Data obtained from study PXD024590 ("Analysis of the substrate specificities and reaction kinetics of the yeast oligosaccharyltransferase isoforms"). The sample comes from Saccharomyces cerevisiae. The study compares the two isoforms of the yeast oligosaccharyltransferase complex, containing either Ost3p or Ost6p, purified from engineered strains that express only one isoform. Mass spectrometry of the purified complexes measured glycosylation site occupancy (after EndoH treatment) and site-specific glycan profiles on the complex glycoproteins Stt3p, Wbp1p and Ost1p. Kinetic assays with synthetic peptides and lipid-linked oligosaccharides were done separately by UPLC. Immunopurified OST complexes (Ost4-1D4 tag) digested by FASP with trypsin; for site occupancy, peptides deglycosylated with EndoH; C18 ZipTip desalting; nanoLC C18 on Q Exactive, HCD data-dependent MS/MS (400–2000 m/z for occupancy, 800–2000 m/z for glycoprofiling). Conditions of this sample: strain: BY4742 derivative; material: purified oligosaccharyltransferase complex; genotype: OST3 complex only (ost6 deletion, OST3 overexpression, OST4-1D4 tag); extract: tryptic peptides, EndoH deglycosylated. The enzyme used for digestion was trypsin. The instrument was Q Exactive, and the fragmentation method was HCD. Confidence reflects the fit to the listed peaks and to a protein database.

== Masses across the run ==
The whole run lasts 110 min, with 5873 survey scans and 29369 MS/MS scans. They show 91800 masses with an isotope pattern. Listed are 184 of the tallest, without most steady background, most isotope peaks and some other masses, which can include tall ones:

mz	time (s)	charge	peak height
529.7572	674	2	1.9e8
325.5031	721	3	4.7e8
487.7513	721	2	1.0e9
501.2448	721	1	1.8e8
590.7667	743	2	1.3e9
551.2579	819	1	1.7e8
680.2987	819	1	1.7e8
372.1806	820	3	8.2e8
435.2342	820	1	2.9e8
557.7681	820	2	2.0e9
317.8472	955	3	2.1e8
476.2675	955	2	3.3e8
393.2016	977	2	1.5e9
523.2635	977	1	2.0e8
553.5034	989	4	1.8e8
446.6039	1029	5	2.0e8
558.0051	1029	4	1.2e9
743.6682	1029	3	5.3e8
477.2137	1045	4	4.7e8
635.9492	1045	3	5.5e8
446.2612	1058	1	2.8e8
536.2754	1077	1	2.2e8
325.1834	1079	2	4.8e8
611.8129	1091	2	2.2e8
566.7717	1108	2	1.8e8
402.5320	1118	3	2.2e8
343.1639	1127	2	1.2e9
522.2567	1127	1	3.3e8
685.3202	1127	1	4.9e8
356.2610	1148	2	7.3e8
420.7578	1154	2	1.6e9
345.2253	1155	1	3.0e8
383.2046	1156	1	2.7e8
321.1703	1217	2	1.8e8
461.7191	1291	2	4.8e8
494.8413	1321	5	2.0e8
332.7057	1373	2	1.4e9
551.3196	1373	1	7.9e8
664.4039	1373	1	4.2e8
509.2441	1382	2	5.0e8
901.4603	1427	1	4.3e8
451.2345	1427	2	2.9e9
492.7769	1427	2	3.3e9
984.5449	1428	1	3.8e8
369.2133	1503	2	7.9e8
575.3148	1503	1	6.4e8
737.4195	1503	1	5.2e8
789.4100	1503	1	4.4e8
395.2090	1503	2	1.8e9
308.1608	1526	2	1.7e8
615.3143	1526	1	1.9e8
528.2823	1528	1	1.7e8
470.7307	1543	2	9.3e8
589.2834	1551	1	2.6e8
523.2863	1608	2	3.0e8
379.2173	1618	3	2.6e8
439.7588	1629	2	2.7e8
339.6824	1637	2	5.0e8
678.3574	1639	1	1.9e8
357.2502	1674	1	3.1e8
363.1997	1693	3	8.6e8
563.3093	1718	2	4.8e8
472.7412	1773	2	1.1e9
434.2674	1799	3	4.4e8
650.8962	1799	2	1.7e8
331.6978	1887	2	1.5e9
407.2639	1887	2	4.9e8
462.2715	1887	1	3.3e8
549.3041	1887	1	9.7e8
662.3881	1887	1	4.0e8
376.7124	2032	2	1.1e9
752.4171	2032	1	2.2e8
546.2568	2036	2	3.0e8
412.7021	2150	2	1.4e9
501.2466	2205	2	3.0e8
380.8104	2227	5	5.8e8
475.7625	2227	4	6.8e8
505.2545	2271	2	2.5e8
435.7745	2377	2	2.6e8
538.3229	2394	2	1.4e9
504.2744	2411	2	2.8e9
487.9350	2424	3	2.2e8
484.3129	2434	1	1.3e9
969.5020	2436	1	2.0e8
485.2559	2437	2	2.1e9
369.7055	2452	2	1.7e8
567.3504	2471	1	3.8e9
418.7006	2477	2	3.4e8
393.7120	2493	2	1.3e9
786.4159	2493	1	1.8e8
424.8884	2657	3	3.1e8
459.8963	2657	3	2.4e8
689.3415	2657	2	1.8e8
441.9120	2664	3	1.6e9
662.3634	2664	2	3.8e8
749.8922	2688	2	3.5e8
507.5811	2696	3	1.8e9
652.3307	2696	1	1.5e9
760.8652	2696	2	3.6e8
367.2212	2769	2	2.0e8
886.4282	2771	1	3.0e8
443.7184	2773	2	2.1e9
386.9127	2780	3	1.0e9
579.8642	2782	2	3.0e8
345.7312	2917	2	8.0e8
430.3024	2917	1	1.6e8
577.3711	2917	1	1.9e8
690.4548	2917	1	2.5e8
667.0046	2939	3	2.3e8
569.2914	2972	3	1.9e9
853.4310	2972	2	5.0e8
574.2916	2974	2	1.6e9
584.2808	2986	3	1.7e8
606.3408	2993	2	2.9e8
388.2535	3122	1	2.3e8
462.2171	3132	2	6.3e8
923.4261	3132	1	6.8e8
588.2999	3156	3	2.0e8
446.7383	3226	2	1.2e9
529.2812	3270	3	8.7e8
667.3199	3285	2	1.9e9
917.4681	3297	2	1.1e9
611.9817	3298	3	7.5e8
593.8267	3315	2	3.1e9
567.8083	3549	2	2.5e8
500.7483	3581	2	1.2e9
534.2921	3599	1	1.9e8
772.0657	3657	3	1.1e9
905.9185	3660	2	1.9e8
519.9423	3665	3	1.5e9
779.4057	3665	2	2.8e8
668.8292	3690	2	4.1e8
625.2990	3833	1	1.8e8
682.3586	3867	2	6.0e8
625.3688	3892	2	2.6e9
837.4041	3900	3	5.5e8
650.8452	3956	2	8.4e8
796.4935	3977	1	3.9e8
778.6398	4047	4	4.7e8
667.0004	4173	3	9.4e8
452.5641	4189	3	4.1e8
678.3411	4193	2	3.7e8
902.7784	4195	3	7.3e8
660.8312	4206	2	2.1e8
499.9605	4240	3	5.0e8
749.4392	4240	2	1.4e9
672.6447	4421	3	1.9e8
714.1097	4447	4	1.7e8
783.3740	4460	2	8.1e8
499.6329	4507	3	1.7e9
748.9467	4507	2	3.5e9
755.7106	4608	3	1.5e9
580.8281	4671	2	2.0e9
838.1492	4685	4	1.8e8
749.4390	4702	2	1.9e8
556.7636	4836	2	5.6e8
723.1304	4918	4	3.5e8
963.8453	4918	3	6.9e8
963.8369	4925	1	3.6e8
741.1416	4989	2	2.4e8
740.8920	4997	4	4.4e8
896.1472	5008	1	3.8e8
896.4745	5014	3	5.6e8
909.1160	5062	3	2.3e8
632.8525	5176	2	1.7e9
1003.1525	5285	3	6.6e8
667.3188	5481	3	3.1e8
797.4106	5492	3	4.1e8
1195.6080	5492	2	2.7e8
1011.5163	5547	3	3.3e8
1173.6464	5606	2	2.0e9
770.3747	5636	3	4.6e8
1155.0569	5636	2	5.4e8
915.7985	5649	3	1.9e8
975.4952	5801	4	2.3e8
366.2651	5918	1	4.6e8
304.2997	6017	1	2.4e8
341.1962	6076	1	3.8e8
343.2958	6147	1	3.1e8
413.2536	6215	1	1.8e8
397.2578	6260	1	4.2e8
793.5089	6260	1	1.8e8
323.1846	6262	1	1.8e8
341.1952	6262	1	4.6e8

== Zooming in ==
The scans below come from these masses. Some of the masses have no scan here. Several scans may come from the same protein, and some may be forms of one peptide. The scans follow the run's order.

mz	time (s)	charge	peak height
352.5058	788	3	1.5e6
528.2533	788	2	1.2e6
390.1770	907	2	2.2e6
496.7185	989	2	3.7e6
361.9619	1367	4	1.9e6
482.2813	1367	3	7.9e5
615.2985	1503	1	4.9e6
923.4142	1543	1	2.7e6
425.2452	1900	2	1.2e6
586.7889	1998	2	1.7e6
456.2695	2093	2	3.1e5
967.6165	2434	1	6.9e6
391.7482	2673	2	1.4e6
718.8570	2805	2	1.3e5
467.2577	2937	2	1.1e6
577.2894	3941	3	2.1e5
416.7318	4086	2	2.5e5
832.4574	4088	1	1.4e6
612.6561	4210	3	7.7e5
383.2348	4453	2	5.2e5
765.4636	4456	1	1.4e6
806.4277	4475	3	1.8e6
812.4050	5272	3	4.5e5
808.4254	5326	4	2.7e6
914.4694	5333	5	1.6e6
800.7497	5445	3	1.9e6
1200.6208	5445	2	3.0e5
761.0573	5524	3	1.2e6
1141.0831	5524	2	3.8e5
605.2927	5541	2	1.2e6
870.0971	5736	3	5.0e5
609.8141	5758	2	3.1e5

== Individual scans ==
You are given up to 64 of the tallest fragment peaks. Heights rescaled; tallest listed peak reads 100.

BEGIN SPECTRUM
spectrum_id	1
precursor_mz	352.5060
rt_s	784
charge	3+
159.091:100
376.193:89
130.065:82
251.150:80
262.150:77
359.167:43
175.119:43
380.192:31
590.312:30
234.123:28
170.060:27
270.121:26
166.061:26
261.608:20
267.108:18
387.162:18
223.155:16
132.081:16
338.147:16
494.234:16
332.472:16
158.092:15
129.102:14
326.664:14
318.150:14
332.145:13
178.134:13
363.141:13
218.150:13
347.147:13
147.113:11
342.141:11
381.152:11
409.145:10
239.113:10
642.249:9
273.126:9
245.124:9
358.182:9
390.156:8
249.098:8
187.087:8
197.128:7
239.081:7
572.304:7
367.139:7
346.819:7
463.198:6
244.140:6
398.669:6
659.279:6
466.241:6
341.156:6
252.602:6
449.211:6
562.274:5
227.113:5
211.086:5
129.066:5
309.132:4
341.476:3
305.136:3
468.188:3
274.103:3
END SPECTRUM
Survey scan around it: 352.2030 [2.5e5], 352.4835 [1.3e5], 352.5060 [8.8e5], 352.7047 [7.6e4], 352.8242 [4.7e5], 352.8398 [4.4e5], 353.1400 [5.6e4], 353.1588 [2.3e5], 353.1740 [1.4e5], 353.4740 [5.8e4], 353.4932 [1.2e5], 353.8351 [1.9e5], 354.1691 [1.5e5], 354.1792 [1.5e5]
Potential peptides: {"LHENWNSR": "99%"}
Peaks accounted for:
m/z 175.119: y1
m/z 262.150: y2
m/z 376.193: y3
m/z 562.274: y4
m/z 251.150: b2
m/z 380.192: b3
m/z 494.234: b4
m/z 158.092: y1-NH3
m/z 244.140: y2-H2O
m/z 245.124: y2-NH3
m/z 358.182: y3-H2O
m/z 359.167: y3-NH3
m/z 273.126: y4-NH3^2+
m/z 463.198: y7-NH3^2+
m/z 332.145: b5-NH3^2+
m/z 223.155: a2
m/z 466.241: a4
m/z 239.113: internal HE-CO
m/z 249.098: internal HE-H2O
m/z 267.108: internal HE
m/z 363.141: internal HEN-H2O
m/z 381.152: internal HEN
m/z 159.091: immonium W

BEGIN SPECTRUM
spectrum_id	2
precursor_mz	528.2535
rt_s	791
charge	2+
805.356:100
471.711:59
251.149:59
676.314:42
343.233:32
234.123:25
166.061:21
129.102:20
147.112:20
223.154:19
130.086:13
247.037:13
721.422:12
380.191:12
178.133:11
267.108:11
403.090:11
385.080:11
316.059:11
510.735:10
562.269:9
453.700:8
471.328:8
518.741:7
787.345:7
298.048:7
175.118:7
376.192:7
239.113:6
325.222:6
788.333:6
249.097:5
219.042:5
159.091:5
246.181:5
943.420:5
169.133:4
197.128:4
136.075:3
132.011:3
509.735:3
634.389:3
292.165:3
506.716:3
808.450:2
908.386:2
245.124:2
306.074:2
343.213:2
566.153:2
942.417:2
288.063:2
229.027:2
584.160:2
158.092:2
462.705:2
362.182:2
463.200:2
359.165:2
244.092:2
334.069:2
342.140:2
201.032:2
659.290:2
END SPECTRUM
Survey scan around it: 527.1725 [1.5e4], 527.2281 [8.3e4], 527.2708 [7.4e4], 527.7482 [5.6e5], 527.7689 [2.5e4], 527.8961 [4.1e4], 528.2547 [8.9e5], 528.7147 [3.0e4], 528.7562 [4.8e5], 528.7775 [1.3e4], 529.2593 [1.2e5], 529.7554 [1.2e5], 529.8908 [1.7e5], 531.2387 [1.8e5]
The same neutral mass as scan 1, in a different charge state and at about the same time. Shared peaks include that scan's b2, b3, y1, y3 and y4.
Potential peptides: {"LHENWNSR": "99%"}
Peaks accounted for:
m/z 175.118: y1
m/z 376.192: y3
m/z 562.269: y4
m/z 676.314: y5
m/z 805.356: y6
m/z 942.417: y7
m/z 471.711: y7^2+
m/z 251.149: b2
m/z 380.191: b3
m/z 158.092: y1-NH3
m/z 245.124: y2-NH3
m/z 359.165: y3-NH3
m/z 659.290: y5-NH3
m/z 787.345: y6-H2O
m/z 788.333: y6-NH3
m/z 462.705: y7-H2O^2+
m/z 463.200: y7-NH3^2+
m/z 362.182: b3-H2O
m/z 223.154: a2
m/z 239.113: internal HE-CO
m/z 244.092: internal EN
m/z 249.097: internal HE-H2O
m/z 267.108: internal HE
m/z 159.091: immonium W

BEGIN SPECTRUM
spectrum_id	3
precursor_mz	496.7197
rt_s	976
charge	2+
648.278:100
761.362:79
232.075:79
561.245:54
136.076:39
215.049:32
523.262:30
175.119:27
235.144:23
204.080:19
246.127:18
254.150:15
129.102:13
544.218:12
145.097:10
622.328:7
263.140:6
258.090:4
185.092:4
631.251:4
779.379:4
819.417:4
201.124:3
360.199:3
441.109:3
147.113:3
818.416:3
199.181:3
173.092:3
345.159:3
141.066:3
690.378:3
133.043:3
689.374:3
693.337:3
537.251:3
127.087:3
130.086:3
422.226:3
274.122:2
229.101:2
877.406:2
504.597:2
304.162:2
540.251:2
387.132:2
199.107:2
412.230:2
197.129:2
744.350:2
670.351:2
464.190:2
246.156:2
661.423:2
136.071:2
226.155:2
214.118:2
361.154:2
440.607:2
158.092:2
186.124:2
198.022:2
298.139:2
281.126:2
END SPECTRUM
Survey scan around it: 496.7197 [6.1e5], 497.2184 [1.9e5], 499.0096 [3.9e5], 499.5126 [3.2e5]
Potential peptides: {"AC[+57.0215]ISPC[+57.0215]ER": "99%"}
Peaks accounted for:
m/z 175.119: y1
m/z 304.162: y2
m/z 464.190: y3
m/z 561.245: y4
m/z 281.126: y4^2+
m/z 648.278: y5
m/z 761.362: y6
m/z 232.075: b2
m/z 345.159: b3
m/z 158.092: y1-NH3
m/z 544.218: y4-NH3
m/z 631.251: y5-NH3
m/z 204.080: a2
m/z 185.092: internal SP
m/z 201.124: internal IS
m/z 246.127: internal C[+57.0215]I-CO
m/z 258.090: internal PC[+57.0215]
m/z 274.122: internal C[+57.0215]I
m/z 361.154: internal C[+57.0215]IS
m/z 387.132: internal PC[+57.0215]E
m/z 133.043: immonium C(cam)

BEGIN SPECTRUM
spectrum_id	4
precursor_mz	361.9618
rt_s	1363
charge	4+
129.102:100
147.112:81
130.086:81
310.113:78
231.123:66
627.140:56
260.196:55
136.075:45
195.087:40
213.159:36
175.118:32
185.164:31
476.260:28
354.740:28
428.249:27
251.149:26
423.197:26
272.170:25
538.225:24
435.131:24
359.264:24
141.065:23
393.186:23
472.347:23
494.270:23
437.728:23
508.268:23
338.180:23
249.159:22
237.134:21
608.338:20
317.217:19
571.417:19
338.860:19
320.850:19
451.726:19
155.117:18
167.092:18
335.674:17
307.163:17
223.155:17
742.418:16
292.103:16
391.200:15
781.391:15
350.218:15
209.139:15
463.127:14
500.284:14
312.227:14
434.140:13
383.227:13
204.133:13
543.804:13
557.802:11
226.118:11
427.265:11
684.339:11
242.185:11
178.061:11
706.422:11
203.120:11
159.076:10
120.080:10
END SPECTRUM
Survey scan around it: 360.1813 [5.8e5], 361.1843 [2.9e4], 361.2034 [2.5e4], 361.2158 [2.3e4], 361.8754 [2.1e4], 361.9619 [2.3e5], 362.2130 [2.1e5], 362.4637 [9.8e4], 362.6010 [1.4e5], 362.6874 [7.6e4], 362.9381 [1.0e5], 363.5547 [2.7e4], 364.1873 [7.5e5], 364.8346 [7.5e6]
Potential peptides: {"ADGHIDKHVIVLK": "99%"}
Peaks accounted for:
m/z 147.112: y1
m/z 260.196: y2
m/z 359.264: y3
m/z 472.347: y4
m/z 571.417: y5
m/z 354.740: y6^2+
m/z 129.102: y1-H2O
m/z 130.086: y1-NH3
m/z 242.185: y2-H2O
m/z 159.076: a2

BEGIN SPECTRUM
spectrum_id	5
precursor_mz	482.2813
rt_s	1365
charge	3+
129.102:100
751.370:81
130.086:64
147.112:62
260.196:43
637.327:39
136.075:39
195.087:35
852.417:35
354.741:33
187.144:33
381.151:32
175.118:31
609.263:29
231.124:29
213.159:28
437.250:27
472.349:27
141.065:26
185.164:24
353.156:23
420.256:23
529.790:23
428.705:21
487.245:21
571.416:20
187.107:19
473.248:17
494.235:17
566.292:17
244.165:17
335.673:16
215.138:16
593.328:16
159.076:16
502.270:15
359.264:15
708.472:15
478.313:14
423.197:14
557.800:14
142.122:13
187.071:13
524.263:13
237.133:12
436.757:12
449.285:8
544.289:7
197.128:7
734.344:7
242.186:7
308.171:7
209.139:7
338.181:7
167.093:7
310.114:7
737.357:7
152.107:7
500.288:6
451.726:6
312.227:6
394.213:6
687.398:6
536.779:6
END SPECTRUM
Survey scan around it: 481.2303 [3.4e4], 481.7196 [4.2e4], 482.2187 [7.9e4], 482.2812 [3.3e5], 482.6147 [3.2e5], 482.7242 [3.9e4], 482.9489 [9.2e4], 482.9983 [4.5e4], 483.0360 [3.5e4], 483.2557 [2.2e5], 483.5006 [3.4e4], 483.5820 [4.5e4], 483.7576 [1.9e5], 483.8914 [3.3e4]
The same neutral mass as scan 4, in a different charge state and at about the same time. The peaks in common include that scan's y1, y2, y3, y4, y5 and y6^2+.
Potential peptides: {"ADGHIDKHVIVLK": "99%"}
Peaks accounted for:
m/z 147.112: y1
m/z 260.196: y2
m/z 359.264: y3
m/z 472.349: y4
m/z 571.416: y5
m/z 708.472: y6
m/z 354.741: y6^2+
m/z 420.256: y11^3+
m/z 687.398: y12^2+
m/z 187.071: b2
m/z 381.151: b4
m/z 494.235: b5
m/z 609.263: b6
m/z 737.357: b7
m/z 487.245: b9^2+
m/z 129.102: y1-H2O
m/z 130.086: y1-NH3
m/z 242.186: y2-H2O
m/z 428.705: b8-H2O^2+
m/z 159.076: a2
m/z 353.156: a4
m/z 308.171: internal GHI
m/z 310.114: internal DGH
m/z 312.227: internal VIV
m/z 423.197: internal DGHI
m/z 449.285: internal HVIV
m/z 478.313: internal KHVI

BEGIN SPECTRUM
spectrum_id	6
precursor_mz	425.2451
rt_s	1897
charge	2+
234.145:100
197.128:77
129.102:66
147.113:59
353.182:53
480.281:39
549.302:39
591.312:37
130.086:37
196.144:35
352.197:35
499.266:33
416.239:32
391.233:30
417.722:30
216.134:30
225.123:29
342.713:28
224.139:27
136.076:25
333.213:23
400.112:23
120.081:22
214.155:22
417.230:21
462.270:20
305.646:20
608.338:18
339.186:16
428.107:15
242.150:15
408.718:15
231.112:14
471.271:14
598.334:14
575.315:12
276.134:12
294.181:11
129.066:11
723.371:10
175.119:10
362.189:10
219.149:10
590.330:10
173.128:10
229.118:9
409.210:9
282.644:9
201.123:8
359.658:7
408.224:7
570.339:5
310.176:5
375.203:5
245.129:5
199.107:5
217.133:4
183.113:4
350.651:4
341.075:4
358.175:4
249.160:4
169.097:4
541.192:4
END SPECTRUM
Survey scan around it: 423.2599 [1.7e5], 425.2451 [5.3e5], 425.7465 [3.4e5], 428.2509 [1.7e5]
Potential peptides: {"QLQFVSK": "99%"}
Peaks accounted for:
m/z 147.113: y1
m/z 234.145: y2
m/z 333.213: y3
m/z 480.281: y4
m/z 608.338: y5
m/z 242.150: b2
m/z 129.102: y1-H2O
m/z 130.086: y1-NH3
m/z 216.134: y2-H2O
m/z 462.270: y4-H2O
m/z 590.330: y5-H2O
m/z 591.312: y5-NH3
m/z 224.139: b2-H2O
m/z 225.123: b2-NH3
m/z 352.197: b3-H2O
m/z 353.182: b3-NH3
m/z 499.266: b4-H2O
m/z 598.334: b5-H2O
m/z 214.155: a2
m/z 416.239: parent-H2O^2+
m/z 276.134: internal QF
m/z 375.203: internal QFV
m/z 120.081: immonium F

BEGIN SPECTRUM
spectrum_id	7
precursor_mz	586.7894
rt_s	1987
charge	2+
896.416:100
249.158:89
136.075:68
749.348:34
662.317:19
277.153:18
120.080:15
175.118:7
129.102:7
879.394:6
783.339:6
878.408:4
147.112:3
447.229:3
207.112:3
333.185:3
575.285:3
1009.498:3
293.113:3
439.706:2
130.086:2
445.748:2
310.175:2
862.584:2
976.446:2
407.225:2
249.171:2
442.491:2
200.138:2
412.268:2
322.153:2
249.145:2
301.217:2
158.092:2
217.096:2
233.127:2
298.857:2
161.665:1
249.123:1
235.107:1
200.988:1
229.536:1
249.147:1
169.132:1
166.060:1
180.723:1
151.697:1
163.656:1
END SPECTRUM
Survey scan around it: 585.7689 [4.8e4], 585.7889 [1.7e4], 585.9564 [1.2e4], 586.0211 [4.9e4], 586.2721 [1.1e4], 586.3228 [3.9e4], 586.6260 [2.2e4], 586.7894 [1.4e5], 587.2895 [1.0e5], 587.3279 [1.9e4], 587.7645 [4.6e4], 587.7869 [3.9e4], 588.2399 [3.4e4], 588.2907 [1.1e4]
Potential peptides: {"YIFSSQNGTR": "99%"}
Peaks accounted for:
m/z 175.118: y1
m/z 333.185: y3
m/z 447.229: y4
m/z 575.285: y5
m/z 662.317: y6
m/z 749.348: y7
m/z 896.416: y8
m/z 1009.498: y9
m/z 277.153: b2
m/z 158.092: y1-NH3
m/z 878.408: y8-H2O
m/z 439.706: y8-H2O^2+
m/z 879.394: b8-H2O
m/z 249.158: a2
m/z 207.112: internal FS-CO
m/z 217.096: internal FS-H2O
m/z 235.107: internal FS
m/z 120.080: immonium F
m/z 136.075: immonium Y

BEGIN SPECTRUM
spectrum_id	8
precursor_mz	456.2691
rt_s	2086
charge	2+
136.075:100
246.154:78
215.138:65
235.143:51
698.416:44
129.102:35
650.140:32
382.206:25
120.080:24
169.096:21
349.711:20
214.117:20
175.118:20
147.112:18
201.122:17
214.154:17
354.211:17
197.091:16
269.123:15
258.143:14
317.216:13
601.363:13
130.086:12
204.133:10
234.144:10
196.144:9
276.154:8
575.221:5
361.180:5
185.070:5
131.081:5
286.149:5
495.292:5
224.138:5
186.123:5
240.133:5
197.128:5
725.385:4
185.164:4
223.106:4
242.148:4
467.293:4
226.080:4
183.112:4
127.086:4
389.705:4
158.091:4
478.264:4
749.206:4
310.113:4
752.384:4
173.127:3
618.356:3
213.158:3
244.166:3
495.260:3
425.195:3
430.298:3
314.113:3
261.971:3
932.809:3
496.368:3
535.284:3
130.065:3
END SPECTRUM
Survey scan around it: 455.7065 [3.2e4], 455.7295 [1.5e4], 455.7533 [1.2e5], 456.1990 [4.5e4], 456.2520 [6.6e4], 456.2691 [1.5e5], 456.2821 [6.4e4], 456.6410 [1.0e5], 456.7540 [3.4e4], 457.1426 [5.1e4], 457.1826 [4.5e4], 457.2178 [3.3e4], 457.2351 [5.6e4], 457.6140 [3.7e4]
Potential peptides: {"VNPGNIIGK": "95%"}
Peaks accounted for:
m/z 147.112: y1
m/z 204.133: y2
m/z 317.216: y3
m/z 430.298: y4
m/z 601.363: y6
m/z 698.416: y7
m/z 349.711: y7^2+
m/z 214.117: b2
m/z 129.102: y1-H2O
m/z 130.086: y1-NH3
m/z 197.091: b2-NH3
m/z 186.123: a2
m/z 269.123: internal NPG
m/z 382.206: internal PGNI
m/z 495.292: internal PGNII

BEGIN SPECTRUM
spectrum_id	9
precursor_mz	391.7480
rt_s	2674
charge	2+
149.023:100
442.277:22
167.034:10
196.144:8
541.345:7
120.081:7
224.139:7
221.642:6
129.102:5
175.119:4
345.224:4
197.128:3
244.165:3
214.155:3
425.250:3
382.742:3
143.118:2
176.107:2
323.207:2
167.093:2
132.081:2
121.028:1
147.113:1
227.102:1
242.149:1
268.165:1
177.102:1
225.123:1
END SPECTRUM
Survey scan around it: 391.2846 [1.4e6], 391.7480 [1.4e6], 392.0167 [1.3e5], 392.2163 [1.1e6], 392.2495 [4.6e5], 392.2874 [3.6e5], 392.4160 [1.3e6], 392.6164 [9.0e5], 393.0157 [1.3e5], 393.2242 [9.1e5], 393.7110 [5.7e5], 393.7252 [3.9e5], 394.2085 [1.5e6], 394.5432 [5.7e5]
Potential peptides: {"QLVPGLR": "99%"}
Peaks accounted for:
m/z 175.119: y1
m/z 345.224: y3
m/z 442.277: y4
m/z 221.642: y4^2+
m/z 541.345: y5
m/z 242.149: b2
m/z 425.250: y4-NH3
m/z 224.139: b2-H2O
m/z 225.123: b2-NH3
m/z 323.207: b3-H2O
m/z 214.155: a2
m/z 382.742: parent-H2O^2+
m/z 268.165: internal PGL

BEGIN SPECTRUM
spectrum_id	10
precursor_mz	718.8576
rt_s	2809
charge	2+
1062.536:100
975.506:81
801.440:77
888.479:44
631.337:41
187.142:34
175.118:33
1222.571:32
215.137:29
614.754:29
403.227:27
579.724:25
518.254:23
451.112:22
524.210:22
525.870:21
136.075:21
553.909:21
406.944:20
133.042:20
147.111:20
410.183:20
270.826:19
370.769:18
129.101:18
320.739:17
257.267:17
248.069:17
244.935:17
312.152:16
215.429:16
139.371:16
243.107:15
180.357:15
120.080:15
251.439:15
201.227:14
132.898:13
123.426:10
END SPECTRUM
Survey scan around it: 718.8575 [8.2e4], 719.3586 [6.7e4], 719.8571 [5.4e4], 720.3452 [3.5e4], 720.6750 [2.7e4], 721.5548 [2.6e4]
Potential peptides: {"ITC[+57.0215]SSSGIIDVER": "99%"}
Peaks accounted for:
m/z 175.118: y1
m/z 403.227: y3
m/z 518.254: y4
m/z 631.337: y5
m/z 801.440: y7
m/z 888.479: y8
m/z 975.506: y9
m/z 1062.536: y10
m/z 1222.571: y11
m/z 215.137: b2
m/z 187.142: a2
m/z 248.069: internal C[+57.0215]S
m/z 133.042: immonium C(cam)

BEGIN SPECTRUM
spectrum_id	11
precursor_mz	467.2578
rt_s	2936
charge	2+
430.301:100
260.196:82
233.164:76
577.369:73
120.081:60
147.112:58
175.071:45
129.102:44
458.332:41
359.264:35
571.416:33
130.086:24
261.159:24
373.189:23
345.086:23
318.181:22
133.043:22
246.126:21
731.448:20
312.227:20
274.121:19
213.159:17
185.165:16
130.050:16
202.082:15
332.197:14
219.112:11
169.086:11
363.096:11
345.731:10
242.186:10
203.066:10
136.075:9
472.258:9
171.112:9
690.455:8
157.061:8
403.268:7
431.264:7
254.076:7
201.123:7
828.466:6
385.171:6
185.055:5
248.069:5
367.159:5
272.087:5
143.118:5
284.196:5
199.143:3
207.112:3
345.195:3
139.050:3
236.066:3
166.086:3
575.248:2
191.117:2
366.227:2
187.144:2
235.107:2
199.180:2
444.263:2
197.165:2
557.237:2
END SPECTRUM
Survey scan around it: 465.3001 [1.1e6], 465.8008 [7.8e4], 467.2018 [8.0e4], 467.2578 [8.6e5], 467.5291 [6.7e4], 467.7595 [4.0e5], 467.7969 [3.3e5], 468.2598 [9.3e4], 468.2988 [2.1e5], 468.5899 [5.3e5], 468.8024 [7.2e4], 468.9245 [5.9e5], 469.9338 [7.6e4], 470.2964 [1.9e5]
Potential peptides: {"DSC[+57.0215]IVVLK": "99%"}
Peaks accounted for:
m/z 147.112: y1
m/z 260.196: y2
m/z 359.264: y3
m/z 458.332: y4
m/z 571.416: y5
m/z 731.448: y6
m/z 366.227: y6^2+
m/z 203.066: b2
m/z 363.096: b3
m/z 575.248: b5
m/z 129.102: y1-H2O
m/z 130.086: y1-NH3
m/z 242.186: y2-H2O
m/z 185.055: b2-H2O
m/z 345.086: b3-H2O
m/z 557.237: b5-H2O
m/z 175.071: a2
m/z 312.227: internal IVV
m/z 373.189: internal C[+57.0215]IV
m/z 472.258: internal C[+57.0215]IVV
m/z 133.043: immonium C(cam)

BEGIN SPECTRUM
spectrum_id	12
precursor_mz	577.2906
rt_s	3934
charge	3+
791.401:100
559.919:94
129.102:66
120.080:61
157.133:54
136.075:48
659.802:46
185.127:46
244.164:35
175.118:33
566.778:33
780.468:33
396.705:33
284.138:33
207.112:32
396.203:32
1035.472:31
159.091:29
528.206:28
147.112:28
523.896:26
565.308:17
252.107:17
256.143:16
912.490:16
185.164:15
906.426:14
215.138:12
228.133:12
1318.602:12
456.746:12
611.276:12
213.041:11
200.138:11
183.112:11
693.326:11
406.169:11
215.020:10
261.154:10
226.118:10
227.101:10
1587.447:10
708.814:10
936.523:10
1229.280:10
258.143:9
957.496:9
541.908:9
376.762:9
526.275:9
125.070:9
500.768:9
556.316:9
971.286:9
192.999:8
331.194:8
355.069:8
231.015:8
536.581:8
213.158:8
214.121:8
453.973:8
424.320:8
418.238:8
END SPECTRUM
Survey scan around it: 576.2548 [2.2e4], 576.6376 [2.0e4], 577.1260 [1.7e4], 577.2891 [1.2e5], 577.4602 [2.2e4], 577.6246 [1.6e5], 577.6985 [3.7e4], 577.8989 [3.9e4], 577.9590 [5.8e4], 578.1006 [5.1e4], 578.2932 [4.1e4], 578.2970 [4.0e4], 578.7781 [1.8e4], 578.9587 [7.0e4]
Potential peptides: {"LAINPWEDPEFKDR": "99%"}
Peaks accounted for:
m/z 175.118: y1
m/z 418.238: y3
m/z 565.308: y4
m/z 791.401: y6
m/z 396.203: y6^2+
m/z 906.426: y7
m/z 1035.472: y8
m/z 611.276: y9^2+
m/z 1318.602: y10
m/z 659.802: y10^2+
m/z 185.127: b2
m/z 157.133: a2
m/z 528.206: internal PWED
m/z 120.080: immonium F
m/z 159.091: immonium W

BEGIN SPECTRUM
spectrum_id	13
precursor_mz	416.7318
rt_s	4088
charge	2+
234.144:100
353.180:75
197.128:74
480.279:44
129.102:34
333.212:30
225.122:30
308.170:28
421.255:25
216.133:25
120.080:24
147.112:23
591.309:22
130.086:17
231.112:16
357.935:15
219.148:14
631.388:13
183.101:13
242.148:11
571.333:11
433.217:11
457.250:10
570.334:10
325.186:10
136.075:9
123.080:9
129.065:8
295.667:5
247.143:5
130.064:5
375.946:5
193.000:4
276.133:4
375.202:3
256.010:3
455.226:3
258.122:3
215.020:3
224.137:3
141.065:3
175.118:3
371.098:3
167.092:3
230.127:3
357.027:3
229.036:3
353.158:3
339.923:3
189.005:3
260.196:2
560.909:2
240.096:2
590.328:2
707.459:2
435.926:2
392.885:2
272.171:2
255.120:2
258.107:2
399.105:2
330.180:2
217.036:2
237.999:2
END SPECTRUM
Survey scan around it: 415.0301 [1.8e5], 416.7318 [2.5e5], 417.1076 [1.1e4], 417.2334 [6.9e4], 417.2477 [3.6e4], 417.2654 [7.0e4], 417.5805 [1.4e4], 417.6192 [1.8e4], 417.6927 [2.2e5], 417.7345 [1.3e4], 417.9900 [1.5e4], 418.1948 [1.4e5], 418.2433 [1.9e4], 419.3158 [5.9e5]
Compared with scan 6, this peptide measures about 17.03 Da lighter. Shared peaks include that scan's y1, y2, y3 and y4. Moved by the same mass: that scan's b2 to 225.122.
Potential peptides: {"[-17.0265]-QLQFVSK": "98%"}
Peaks accounted for:
m/z 147.112: y1
m/z 234.144: y2
m/z 333.212: y3
m/z 480.279: y4
m/z 225.122: b2
m/z 353.180: b3
m/z 129.102: y1-H2O
m/z 130.086: y1-NH3
m/z 216.133: y2-H2O
m/z 590.328: y5-H2O
m/z 591.309: y5-NH3
m/z 295.667: y5-H2O^2+
m/z 197.128: a2
m/z 325.186: a3
m/z 219.148: internal FV-CO
m/z 242.148: internal LQ
m/z 247.143: internal FV
m/z 276.133: internal QF
m/z 375.202: internal QFV
m/z 120.080: immonium F

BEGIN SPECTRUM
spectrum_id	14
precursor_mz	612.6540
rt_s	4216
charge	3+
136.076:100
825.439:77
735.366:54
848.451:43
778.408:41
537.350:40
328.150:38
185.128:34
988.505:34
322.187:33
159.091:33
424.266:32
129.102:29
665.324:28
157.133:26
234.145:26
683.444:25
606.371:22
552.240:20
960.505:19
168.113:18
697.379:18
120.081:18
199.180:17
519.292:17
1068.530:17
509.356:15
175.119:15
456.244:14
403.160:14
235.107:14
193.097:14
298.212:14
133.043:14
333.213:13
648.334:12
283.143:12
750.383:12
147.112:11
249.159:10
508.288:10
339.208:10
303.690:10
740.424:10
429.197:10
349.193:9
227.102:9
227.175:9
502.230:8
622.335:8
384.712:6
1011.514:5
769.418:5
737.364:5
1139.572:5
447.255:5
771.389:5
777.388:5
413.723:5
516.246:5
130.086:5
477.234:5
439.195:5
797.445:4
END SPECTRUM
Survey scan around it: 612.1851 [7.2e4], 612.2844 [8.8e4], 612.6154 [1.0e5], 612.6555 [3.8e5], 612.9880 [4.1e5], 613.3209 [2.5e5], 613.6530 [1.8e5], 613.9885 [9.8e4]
Potential peptides: {"RPVAIC[+57.0215]AGYLSEWVSK": "99%"}
Peaks accounted for:
m/z 147.112: y1
m/z 234.145: y2
m/z 333.213: y3
m/z 519.292: y4
m/z 648.334: y5
m/z 735.366: y6
m/z 848.451: y7
m/z 1011.514: y8
m/z 1068.530: y9
m/z 1139.572: y10
m/z 424.266: b4
m/z 537.350: b5
m/z 697.379: b6
m/z 349.193: b6^2+
m/z 384.712: b7^2+
m/z 825.439: b8
m/z 988.505: b9
m/z 129.102: y1-H2O
m/z 130.086: y1-NH3
m/z 168.113: b3-H2O^2+
m/z 509.356: a5
m/z 797.445: a8
m/z 960.505: a9
m/z 157.133: internal AI-CO
m/z 185.128: internal AI
m/z 403.160: internal SEW
m/z 502.230: internal SEWV
m/z 516.246: internal LSEW
m/z 133.043: immonium C(cam)
m/z 136.076: immonium Y
m/z 159.091: immonium W

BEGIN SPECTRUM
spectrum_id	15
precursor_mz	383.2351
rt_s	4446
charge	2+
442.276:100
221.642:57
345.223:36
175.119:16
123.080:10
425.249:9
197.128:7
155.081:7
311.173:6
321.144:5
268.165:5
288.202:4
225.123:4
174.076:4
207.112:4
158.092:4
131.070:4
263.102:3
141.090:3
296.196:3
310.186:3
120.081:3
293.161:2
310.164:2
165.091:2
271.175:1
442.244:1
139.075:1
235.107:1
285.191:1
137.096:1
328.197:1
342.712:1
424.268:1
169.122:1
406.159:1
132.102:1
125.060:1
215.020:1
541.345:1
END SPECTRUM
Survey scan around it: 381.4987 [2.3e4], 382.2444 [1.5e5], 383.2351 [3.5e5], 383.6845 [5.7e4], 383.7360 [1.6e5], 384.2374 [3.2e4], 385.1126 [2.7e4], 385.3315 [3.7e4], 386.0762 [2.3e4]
Relative to scan 9, the neutral mass is about 17.03 Da lighter. Shared peaks include that scan's y1, y3, y4, y4^2+ and y5. Shifted by that mass: scan 9's b2 to 225.123.
Potential peptides: {"[-17.0265]-QLVPGLR": "99%"}
Peaks accounted for:
m/z 175.119: y1
m/z 288.202: y2
m/z 345.223: y3
m/z 442.276: y4
m/z 221.642: y4^2+
m/z 541.345: y5
m/z 271.175: y5^2+
m/z 225.123: b2
m/z 158.092: y1-NH3
m/z 328.197: y3-NH3
m/z 424.268: y4-H2O
m/z 425.249: y4-NH3
m/z 207.112: b2-H2O
m/z 197.128: a2
m/z 296.196: a3
m/z 155.081: internal PG
m/z 268.165: internal PGL

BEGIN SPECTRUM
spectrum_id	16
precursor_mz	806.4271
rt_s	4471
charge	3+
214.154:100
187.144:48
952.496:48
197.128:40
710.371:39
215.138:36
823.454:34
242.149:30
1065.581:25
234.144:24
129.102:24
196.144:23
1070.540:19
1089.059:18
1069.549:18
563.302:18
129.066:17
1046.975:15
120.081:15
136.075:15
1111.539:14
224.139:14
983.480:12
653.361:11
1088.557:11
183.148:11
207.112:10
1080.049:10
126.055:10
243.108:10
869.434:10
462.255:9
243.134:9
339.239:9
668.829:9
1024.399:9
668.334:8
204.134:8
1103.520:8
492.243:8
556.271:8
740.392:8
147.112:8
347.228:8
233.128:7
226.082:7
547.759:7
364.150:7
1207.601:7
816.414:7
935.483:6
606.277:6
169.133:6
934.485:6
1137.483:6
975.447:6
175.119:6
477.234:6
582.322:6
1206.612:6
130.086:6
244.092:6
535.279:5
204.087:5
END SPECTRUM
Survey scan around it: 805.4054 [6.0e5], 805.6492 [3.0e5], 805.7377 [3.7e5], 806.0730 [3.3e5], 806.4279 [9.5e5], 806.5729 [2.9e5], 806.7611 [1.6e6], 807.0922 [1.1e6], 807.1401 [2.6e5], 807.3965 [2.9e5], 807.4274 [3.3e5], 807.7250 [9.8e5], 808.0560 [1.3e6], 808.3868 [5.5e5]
Potential peptides: {"QIPLKNEASENQLEIFTDISK": "99%"}
Peaks accounted for:
m/z 147.112: y1
m/z 234.144: y2
m/z 347.228: y3
m/z 462.255: y4
m/z 563.302: y5
m/z 710.371: y6
m/z 952.496: y8
m/z 1065.581: y9
m/z 983.480: y17^2+
m/z 1088.557: y19^2+
m/z 242.149: b2
m/z 129.102: y1-H2O
m/z 130.086: y1-NH3
m/z 934.485: y8-H2O
m/z 1080.049: y19-NH3^2+
m/z 224.139: b2-H2O
m/z 1206.612: b11-H2O
m/z 1207.601: b11-NH3
m/z 668.334: b12-NH3^2+
m/z 214.154: a2
m/z 215.138: internal LE-CO
m/z 226.082: internal NE-H2O
m/z 243.108: internal NQ
m/z 243.134: internal LE
m/z 244.092: internal NE
m/z 339.239: internal PLK
m/z 364.150: internal FTD
m/z 477.234: internal IFTD
m/z 582.322: internal PLKNE
m/z 653.361: internal PLKNEA
m/z 120.081: immonium F
m/z 935.483: y8-H2O M+1
m/z 1089.059: y19^2+ M+1

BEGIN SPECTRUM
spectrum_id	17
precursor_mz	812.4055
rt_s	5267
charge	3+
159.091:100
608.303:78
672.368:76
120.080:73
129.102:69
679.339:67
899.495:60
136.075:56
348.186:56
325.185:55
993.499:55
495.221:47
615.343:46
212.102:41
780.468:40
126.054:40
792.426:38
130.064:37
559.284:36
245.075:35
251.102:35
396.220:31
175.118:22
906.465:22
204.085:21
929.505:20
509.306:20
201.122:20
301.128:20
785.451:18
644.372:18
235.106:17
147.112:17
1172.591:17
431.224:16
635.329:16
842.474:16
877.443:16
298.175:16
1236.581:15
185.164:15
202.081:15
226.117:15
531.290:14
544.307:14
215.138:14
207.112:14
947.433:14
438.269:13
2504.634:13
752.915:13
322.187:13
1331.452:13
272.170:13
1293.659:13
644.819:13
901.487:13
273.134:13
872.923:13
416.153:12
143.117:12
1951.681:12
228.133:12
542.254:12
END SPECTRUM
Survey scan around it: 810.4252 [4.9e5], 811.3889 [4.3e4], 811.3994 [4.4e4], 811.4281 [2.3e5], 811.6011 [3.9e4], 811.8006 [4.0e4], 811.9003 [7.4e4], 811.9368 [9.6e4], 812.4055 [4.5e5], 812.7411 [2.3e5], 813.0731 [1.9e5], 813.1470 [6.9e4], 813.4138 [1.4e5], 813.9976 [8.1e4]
Potential peptides: {"IPNLAYINWNDQSNLALM[+15.9949]SNK": "99%"}
Peaks accounted for:
m/z 147.112: y1
m/z 348.186: y3
m/z 495.221: y4
m/z 608.303: y5
m/z 679.339: y6
m/z 792.426: y7
m/z 906.465: y8
m/z 993.499: y9
m/z 1236.581: y11
m/z 325.185: b3
m/z 438.269: b4
m/z 509.306: b5
m/z 672.368: b6
m/z 785.451: b7
m/z 899.495: b8
m/z 129.102: y1-H2O
m/z 431.224: y4-CH4SO
m/z 544.307: y5-CH4SO
m/z 615.343: y6-CH4SO
m/z 842.474: y8-CH4SO
m/z 929.505: y9-CH4SO
m/z 1172.591: y11-CH4SO
m/z 644.372: a6
m/z 202.081: internal SN
m/z 207.112: internal AY-CO
m/z 212.102: internal PN
m/z 228.133: internal NL
m/z 235.106: internal AY
m/z 273.134: internal NW-CO
m/z 301.128: internal NW
m/z 396.220: internal PNLA
m/z 416.153: internal WND
m/z 559.284: internal PNLAY
m/z 136.075: immonium Y
m/z 159.091: immonium W

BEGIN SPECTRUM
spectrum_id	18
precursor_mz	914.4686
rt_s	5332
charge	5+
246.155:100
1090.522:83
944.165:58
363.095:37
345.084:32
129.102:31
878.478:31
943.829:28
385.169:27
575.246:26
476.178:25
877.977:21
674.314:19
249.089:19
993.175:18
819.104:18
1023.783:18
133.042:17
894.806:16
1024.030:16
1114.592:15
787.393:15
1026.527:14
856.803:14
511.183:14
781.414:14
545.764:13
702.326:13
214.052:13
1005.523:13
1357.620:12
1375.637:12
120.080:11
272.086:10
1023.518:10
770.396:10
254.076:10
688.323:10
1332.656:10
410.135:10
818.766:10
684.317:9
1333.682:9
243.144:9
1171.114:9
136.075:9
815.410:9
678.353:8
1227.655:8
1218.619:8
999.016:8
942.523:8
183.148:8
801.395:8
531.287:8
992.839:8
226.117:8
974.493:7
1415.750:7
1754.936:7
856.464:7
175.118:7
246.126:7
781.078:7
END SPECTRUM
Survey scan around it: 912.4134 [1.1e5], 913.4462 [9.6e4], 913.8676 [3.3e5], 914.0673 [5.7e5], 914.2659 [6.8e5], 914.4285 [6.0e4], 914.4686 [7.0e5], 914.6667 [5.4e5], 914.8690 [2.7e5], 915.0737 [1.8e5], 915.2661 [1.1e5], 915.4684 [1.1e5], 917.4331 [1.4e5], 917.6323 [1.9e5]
Potential peptides: {"DSC[+57.0215]IVVLKEDDTITM[+15.9949]FDILNSQEKPIVLNKPNNSFGLDAR isolated at M+3": "99%"}
Peaks accounted for:
m/z 175.118: y1
m/z 246.155: y2
m/z 531.287: y5
m/z 678.353: y6
m/z 1090.522: y10
m/z 545.764: y10^2+
m/z 1218.619: y11
m/z 1332.656: y12
m/z 1754.936: y16
m/z 877.977: y16^2+
m/z 1171.114: y21^2+
m/z 781.078: y21^3+
m/z 1227.655: y22^2+
m/z 818.766: y22^3+
m/z 856.464: y23^3+
m/z 894.806: y24^3+
m/z 943.829: y25^3+
m/z 992.839: y26^3+
m/z 1026.527: y27^3+
m/z 363.095: b3
m/z 476.178: b4
m/z 575.246: b5
m/z 674.314: b6
m/z 787.393: b7
m/z 1375.637: b12
m/z 688.323: b12^2+
m/z 345.084: b3-H2O
m/z 1357.620: b12-H2O
m/z 243.144: internal NK
m/z 249.089: internal TM[+15.9949]
m/z 410.135: internal M[+15.9949]FD
m/z 511.183: internal TM[+15.9949]FD
m/z 120.080: immonium F
m/z 133.042: immonium C(cam)
m/z 781.414: y21^3+ M+1
m/z 819.104: y22^3+ M+1
m/z 856.803: y23^3+ M+1
m/z 878.478: y16^2+ M+1
m/z 944.165: y25^3+ M+1
m/z 993.175: y26^3+ M+1

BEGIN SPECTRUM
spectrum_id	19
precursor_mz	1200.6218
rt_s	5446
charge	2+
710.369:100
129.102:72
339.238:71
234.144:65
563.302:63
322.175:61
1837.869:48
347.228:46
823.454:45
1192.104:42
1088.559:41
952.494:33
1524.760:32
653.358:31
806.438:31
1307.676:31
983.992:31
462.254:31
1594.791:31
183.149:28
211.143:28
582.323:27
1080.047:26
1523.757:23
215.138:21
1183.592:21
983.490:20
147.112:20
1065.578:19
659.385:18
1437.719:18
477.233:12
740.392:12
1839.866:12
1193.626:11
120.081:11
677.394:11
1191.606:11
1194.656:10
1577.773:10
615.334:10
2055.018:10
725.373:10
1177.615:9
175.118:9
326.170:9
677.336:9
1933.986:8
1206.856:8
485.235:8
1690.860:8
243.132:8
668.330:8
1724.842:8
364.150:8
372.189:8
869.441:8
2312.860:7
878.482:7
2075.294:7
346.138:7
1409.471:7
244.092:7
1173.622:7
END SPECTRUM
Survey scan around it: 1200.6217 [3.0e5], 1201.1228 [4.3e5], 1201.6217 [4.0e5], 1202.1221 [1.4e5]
Compared with scan 16, this peptide measures about 17.03 Da lighter. The peaks in common include that scan's y3, y4, y5, y6, y8, y9, y17^2+ and y19^2+.
Potential peptides: {"[-17.0265]-QIPLKNEASENQLEIFTDISK": "99%"}
Peaks accounted for:
m/z 147.112: y1
m/z 234.144: y2
m/z 347.228: y3
m/z 462.254: y4
m/z 563.302: y5
m/z 710.369: y6
m/z 823.454: y7
m/z 952.494: y8
m/z 1065.578: y9
m/z 1193.626: y10
m/z 1307.676: y11
m/z 1523.757: y13
m/z 1594.791: y14
m/z 1837.869: y16
m/z 983.490: y17^2+
m/z 1088.559: y19^2+
m/z 322.175: b3
m/z 677.394: b6
m/z 806.438: b7
m/z 668.330: b12^2+
m/z 1577.773: b14
m/z 1690.860: b15
m/z 129.102: y1-H2O
m/z 1080.047: y19-NH3^2+
m/z 659.385: b6-H2O
m/z 1191.606: parent-H2O^2+
m/z 1192.104: parent-NH3^2+
m/z 183.149: internal IP-CO
m/z 211.143: internal IP
m/z 215.138: internal LE-CO
m/z 243.132: internal LE
m/z 244.092: internal NE
m/z 339.238: internal PLK
m/z 346.138: internal FTD-H2O
m/z 364.150: internal FTD
m/z 372.189: internal KNE
m/z 477.233: internal IFTD
m/z 485.235: internal ENQL
m/z 582.323: internal PLKNE
m/z 653.358: internal PLKNEA
m/z 120.081: immonium F
m/z 983.992: y17^2+ M+1
m/z 1524.760: y13 M+1

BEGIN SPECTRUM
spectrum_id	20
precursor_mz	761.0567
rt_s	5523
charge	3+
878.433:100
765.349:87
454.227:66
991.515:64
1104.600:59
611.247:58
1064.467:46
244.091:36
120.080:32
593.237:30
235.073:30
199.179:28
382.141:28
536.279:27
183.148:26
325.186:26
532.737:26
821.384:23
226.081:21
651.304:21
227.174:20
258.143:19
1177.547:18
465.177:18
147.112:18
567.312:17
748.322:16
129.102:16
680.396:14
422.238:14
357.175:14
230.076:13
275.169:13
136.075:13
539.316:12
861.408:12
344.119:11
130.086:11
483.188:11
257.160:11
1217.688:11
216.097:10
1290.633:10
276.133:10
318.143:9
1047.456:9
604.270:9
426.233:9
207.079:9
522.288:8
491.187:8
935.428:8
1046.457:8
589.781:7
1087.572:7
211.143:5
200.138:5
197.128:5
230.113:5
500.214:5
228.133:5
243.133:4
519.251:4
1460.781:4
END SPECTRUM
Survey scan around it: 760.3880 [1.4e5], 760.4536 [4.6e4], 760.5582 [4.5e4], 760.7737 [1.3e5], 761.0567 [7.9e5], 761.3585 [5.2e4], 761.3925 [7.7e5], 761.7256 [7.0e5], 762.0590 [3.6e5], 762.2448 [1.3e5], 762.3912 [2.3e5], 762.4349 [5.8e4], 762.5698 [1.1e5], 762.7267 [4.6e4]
Potential peptides: {"M[+15.9949]SFTQPINEILILNDNFQK": "99%"}
Peaks accounted for:
m/z 147.112: y1
m/z 275.169: y2
m/z 422.238: y3
m/z 536.279: y4
m/z 651.304: y5
m/z 765.349: y6
m/z 878.433: y7
m/z 991.515: y8
m/z 1104.600: y9
m/z 1217.688: y10
m/z 235.073: b2
m/z 382.141: b3
m/z 483.188: b4
m/z 611.247: b5
m/z 821.384: b7
m/z 935.428: b8
m/z 1064.467: b9
m/z 1177.547: b10
m/z 1290.633: b11
m/z 129.102: y1-H2O
m/z 130.086: y1-NH3
m/z 257.160: y2-H2O
m/z 258.143: y2-NH3
m/z 519.251: y4-NH3
m/z 748.322: y6-NH3
m/z 861.408: y7-NH3
m/z 1087.572: y9-NH3
m/z 318.143: b3-CH4SO
m/z 465.177: b4-H2O
m/z 593.237: b5-H2O
m/z 1046.457: b9-H2O
m/z 207.079: a2
m/z 183.148: internal PI-CO
m/z 199.179: internal IL-CO
m/z 200.138: internal IN-CO
m/z 211.143: internal PI
m/z 216.097: internal NE-CO
m/z 226.081: internal NE-H2O
m/z 227.174: internal IL
m/z 228.133: internal IN
m/z 230.076: internal ND
m/z 230.113: internal TQ
m/z 243.133: internal EI
m/z 244.091: internal NE
m/z 276.133: internal FQ
m/z 325.186: internal PIN
m/z 344.119: internal NDN
m/z 357.175: internal INE
m/z 454.227: internal PINE
m/z 491.187: internal NDNF
m/z 567.312: internal PINEI
m/z 680.396: internal PINEIL
m/z 120.080: immonium F
m/z 1047.456: b9-H2O M+1

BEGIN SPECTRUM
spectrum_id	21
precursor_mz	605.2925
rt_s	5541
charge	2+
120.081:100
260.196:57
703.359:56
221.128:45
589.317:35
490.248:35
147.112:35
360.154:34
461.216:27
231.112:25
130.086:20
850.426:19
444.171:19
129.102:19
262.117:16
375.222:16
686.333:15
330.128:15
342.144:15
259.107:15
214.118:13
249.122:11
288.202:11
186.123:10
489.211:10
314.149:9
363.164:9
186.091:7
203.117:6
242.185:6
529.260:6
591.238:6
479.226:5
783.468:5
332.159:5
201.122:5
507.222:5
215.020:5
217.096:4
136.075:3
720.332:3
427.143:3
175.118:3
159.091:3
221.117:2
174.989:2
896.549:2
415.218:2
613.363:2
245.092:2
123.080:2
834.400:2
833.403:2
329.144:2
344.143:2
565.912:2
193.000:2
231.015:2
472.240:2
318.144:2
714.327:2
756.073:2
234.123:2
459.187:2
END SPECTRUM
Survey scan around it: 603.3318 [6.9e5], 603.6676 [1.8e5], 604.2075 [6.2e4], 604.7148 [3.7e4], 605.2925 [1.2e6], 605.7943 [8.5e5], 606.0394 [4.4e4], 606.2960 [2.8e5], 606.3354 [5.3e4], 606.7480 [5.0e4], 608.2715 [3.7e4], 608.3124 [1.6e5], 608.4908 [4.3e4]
Potential peptides: {"[-17.0265]-QFTFNVDDIK": "99%"}
Peaks accounted for:
m/z 147.112: y1
m/z 260.196: y2
m/z 375.222: y3
m/z 490.248: y4
m/z 589.317: y5
m/z 703.359: y6
m/z 850.426: y7
m/z 259.107: b2
m/z 360.154: b3
m/z 507.222: b4
m/z 720.332: b6
m/z 129.102: y1-H2O
m/z 130.086: y1-NH3
m/z 242.185: y2-H2O
m/z 472.240: y4-H2O
m/z 686.333: y6-NH3
m/z 833.403: y7-NH3
m/z 342.144: b3-H2O
m/z 489.211: b4-H2O
m/z 231.112: a2
m/z 332.159: a3
m/z 479.226: a4
m/z 186.123: internal NV-CO
m/z 214.118: internal NV
m/z 221.128: internal FT-CO
m/z 234.123: internal FN-CO
m/z 249.122: internal FT
m/z 262.117: internal FN
m/z 329.144: internal NVD
m/z 330.128: internal VDD
m/z 344.143: internal DDI
m/z 363.164: internal TFN
m/z 444.171: internal NVDD
m/z 120.081: immonium F
m/z 834.400: y7-NH3 M+1

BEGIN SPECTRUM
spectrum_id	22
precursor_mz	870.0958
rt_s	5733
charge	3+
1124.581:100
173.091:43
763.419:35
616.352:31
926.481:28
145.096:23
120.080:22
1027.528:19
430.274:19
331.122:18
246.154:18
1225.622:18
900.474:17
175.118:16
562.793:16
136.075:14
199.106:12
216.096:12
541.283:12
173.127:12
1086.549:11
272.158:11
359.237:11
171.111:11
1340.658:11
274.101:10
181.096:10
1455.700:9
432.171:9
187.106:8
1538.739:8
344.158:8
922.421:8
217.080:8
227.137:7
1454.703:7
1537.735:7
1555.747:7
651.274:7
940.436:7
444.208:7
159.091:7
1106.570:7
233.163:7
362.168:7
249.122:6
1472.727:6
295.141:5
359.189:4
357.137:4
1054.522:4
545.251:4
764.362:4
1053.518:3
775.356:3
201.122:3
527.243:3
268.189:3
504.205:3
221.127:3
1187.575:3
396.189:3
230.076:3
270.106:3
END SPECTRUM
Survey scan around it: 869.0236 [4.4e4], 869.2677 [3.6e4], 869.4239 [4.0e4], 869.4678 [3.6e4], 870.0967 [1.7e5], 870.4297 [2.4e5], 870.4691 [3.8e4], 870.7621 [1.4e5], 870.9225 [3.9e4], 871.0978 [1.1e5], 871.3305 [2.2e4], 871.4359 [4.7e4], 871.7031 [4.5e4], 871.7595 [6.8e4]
Potential peptides: {"TAVSGETFFITNDTPTYFWALAR": "99%"}
Peaks accounted for:
m/z 175.118: y1
m/z 246.154: y2
m/z 359.237: y3
m/z 430.274: y4
m/z 616.352: y5
m/z 763.419: y6
m/z 926.481: y7
m/z 1027.528: y8
m/z 1124.581: y9
m/z 562.793: y9^2+
m/z 1225.622: y10
m/z 1340.658: y11
m/z 1454.703: y12
m/z 1555.747: y13
m/z 173.091: b2
m/z 272.158: b3
m/z 359.189: b4
m/z 545.251: b6
m/z 940.436: b9
m/z 1053.518: b10
m/z 1106.570: y9-H2O
m/z 1537.735: y13-H2O
m/z 527.243: b6-H2O
m/z 775.356: b8-H2O
m/z 922.421: b9-H2O
m/z 145.096: a2
m/z 171.111: internal AV
m/z 181.096: internal TP-H2O
m/z 187.106: internal VS
m/z 199.106: internal TP
m/z 216.096: internal TN
m/z 217.080: internal DT
m/z 221.127: internal TF-CO
m/z 230.076: internal ND
m/z 249.122: internal TF
m/z 274.101: internal SGE
m/z 295.141: internal FF
m/z 331.122: internal TND
m/z 344.158: internal PTY-H2O
m/z 362.168: internal PTY
m/z 396.189: internal TFF
m/z 432.171: internal TNDT
m/z 444.208: internal ITND
m/z 120.080: immonium F
m/z 136.075: immonium Y
m/z 159.091: immonium W
m/z 1054.522: b10 M+1
m/z 1455.700: y12 M+1
m/z 1538.739: y13-H2O M+1

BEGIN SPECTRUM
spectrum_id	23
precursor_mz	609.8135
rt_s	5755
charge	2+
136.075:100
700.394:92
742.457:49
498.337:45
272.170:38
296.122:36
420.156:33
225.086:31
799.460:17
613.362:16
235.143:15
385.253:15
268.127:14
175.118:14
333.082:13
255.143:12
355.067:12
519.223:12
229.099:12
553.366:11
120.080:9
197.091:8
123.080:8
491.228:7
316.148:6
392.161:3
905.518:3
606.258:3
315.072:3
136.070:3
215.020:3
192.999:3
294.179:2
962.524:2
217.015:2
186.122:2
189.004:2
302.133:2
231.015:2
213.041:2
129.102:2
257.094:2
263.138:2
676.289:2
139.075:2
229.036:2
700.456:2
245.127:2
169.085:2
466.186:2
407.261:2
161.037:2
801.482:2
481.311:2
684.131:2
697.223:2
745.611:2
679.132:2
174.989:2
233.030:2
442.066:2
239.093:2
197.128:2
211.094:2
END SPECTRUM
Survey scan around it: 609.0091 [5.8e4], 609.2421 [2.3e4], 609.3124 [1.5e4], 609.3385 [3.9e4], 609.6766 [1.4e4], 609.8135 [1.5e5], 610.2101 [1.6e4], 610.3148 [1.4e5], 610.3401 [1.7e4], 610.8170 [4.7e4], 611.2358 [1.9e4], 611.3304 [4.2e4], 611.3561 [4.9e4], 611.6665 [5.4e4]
Potential peptides: {"SFFHSLDLPR": "85%", "none of these": "15%"}
Peaks accounted for:
m/z 175.118: y1
m/z 272.170: y2
m/z 385.253: y3
m/z 613.362: y5
m/z 700.394: y6
m/z 606.258: b5
m/z 255.143: y2-NH3
m/z 316.148: internal SLD
m/z 120.080: immonium F

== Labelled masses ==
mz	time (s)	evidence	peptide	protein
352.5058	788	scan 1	LHENWNSR	NUP82
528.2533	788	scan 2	LHENWNSR	NUP82
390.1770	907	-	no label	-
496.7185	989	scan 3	AC[+57.0215]ISPC[+57.0215]ER	NUP82
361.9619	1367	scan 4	ADGHIDKHVIVLK	ERG26
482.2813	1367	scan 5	ADGHIDKHVIVLK	ERG26
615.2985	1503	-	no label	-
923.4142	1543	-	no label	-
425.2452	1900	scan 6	QLQFVSK	NUP82
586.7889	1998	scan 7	YIFSSQNGTR	NUP82
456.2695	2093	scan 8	VNPGNIIGK	IML1
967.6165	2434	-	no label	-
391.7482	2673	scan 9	QLVPGLR	ERG26
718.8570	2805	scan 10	ITC[+57.0215]SSSGIIDVER	IML1
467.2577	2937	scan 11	DSC[+57.0215]IVVLK	NUP82
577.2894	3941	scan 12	LAINPWEDPEFKDR	IML1
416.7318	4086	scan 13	[-17.0265]-QLQFVSK	NUP82
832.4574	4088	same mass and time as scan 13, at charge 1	[-17.0265]-QLQFVSK	NUP82
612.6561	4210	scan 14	RPVAIC[+57.0215]AGYLSEWVSK	ERG26
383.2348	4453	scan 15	[-17.0265]-QLVPGLR	ERG26
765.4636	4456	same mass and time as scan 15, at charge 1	[-17.0265]-QLVPGLR	ERG26
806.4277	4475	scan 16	QIPLKNEASENQLEIFTDISK	NUP82
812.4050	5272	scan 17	IPNLAYINWNDQSNLALM[+15.9949]SNK	NUP82
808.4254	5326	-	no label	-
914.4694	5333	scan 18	DSC[+57.0215]IVVLKEDDTITM[+15.9949]FDILNSQEKPIVLNKPNNSFGLDAR isolated at M+3	NUP82
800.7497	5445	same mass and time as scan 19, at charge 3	[-17.0265]-QIPLKNEASENQLEIFTDISK	NUP82
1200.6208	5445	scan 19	[-17.0265]-QIPLKNEASENQLEIFTDISK	NUP82
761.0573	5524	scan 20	M[+15.9949]SFTQPINEILILNDNFQK	NUP82
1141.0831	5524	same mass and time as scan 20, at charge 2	M[+15.9949]SFTQPINEILILNDNFQK	NUP82
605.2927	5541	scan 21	[-17.0265]-QFTFNVDDIK	ERG26
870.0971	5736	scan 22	TAVSGETFFITNDTPTYFWALAR	ERG26
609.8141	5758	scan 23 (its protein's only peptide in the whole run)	SFFHSLDLPR	YMR265C (rests on one peptide)

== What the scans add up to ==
- Scans 1, 2, 3, 6, 7, 11, 13, 16, 17, 18, 19 and 20: 9 peptides of Nucleoporin NUP82 (NUP82, P40368). These scans cover residues 25-34, 139-178, 252-266, 423-443, 479-505 and 513-533 of its 713 residues.
- Scans 4, 5, 9, 14, 15, 21 and 22: 5 peptides of Sterol-4-alpha-carboxylate 3-dehydrogenase ERG26, decarboxylating (ERG26, P53199). These scans cover residues 48-57, 189-195, 240-262 and 267-295 of its 349 residues.
- Scans 8, 10 and 12: 3 peptides of Vacuolar membrane-associated protein IML1 (IML1, P47170). These scans cover residues 997-1009, 1434-1447 and 1529-1537 of its 1584 residues.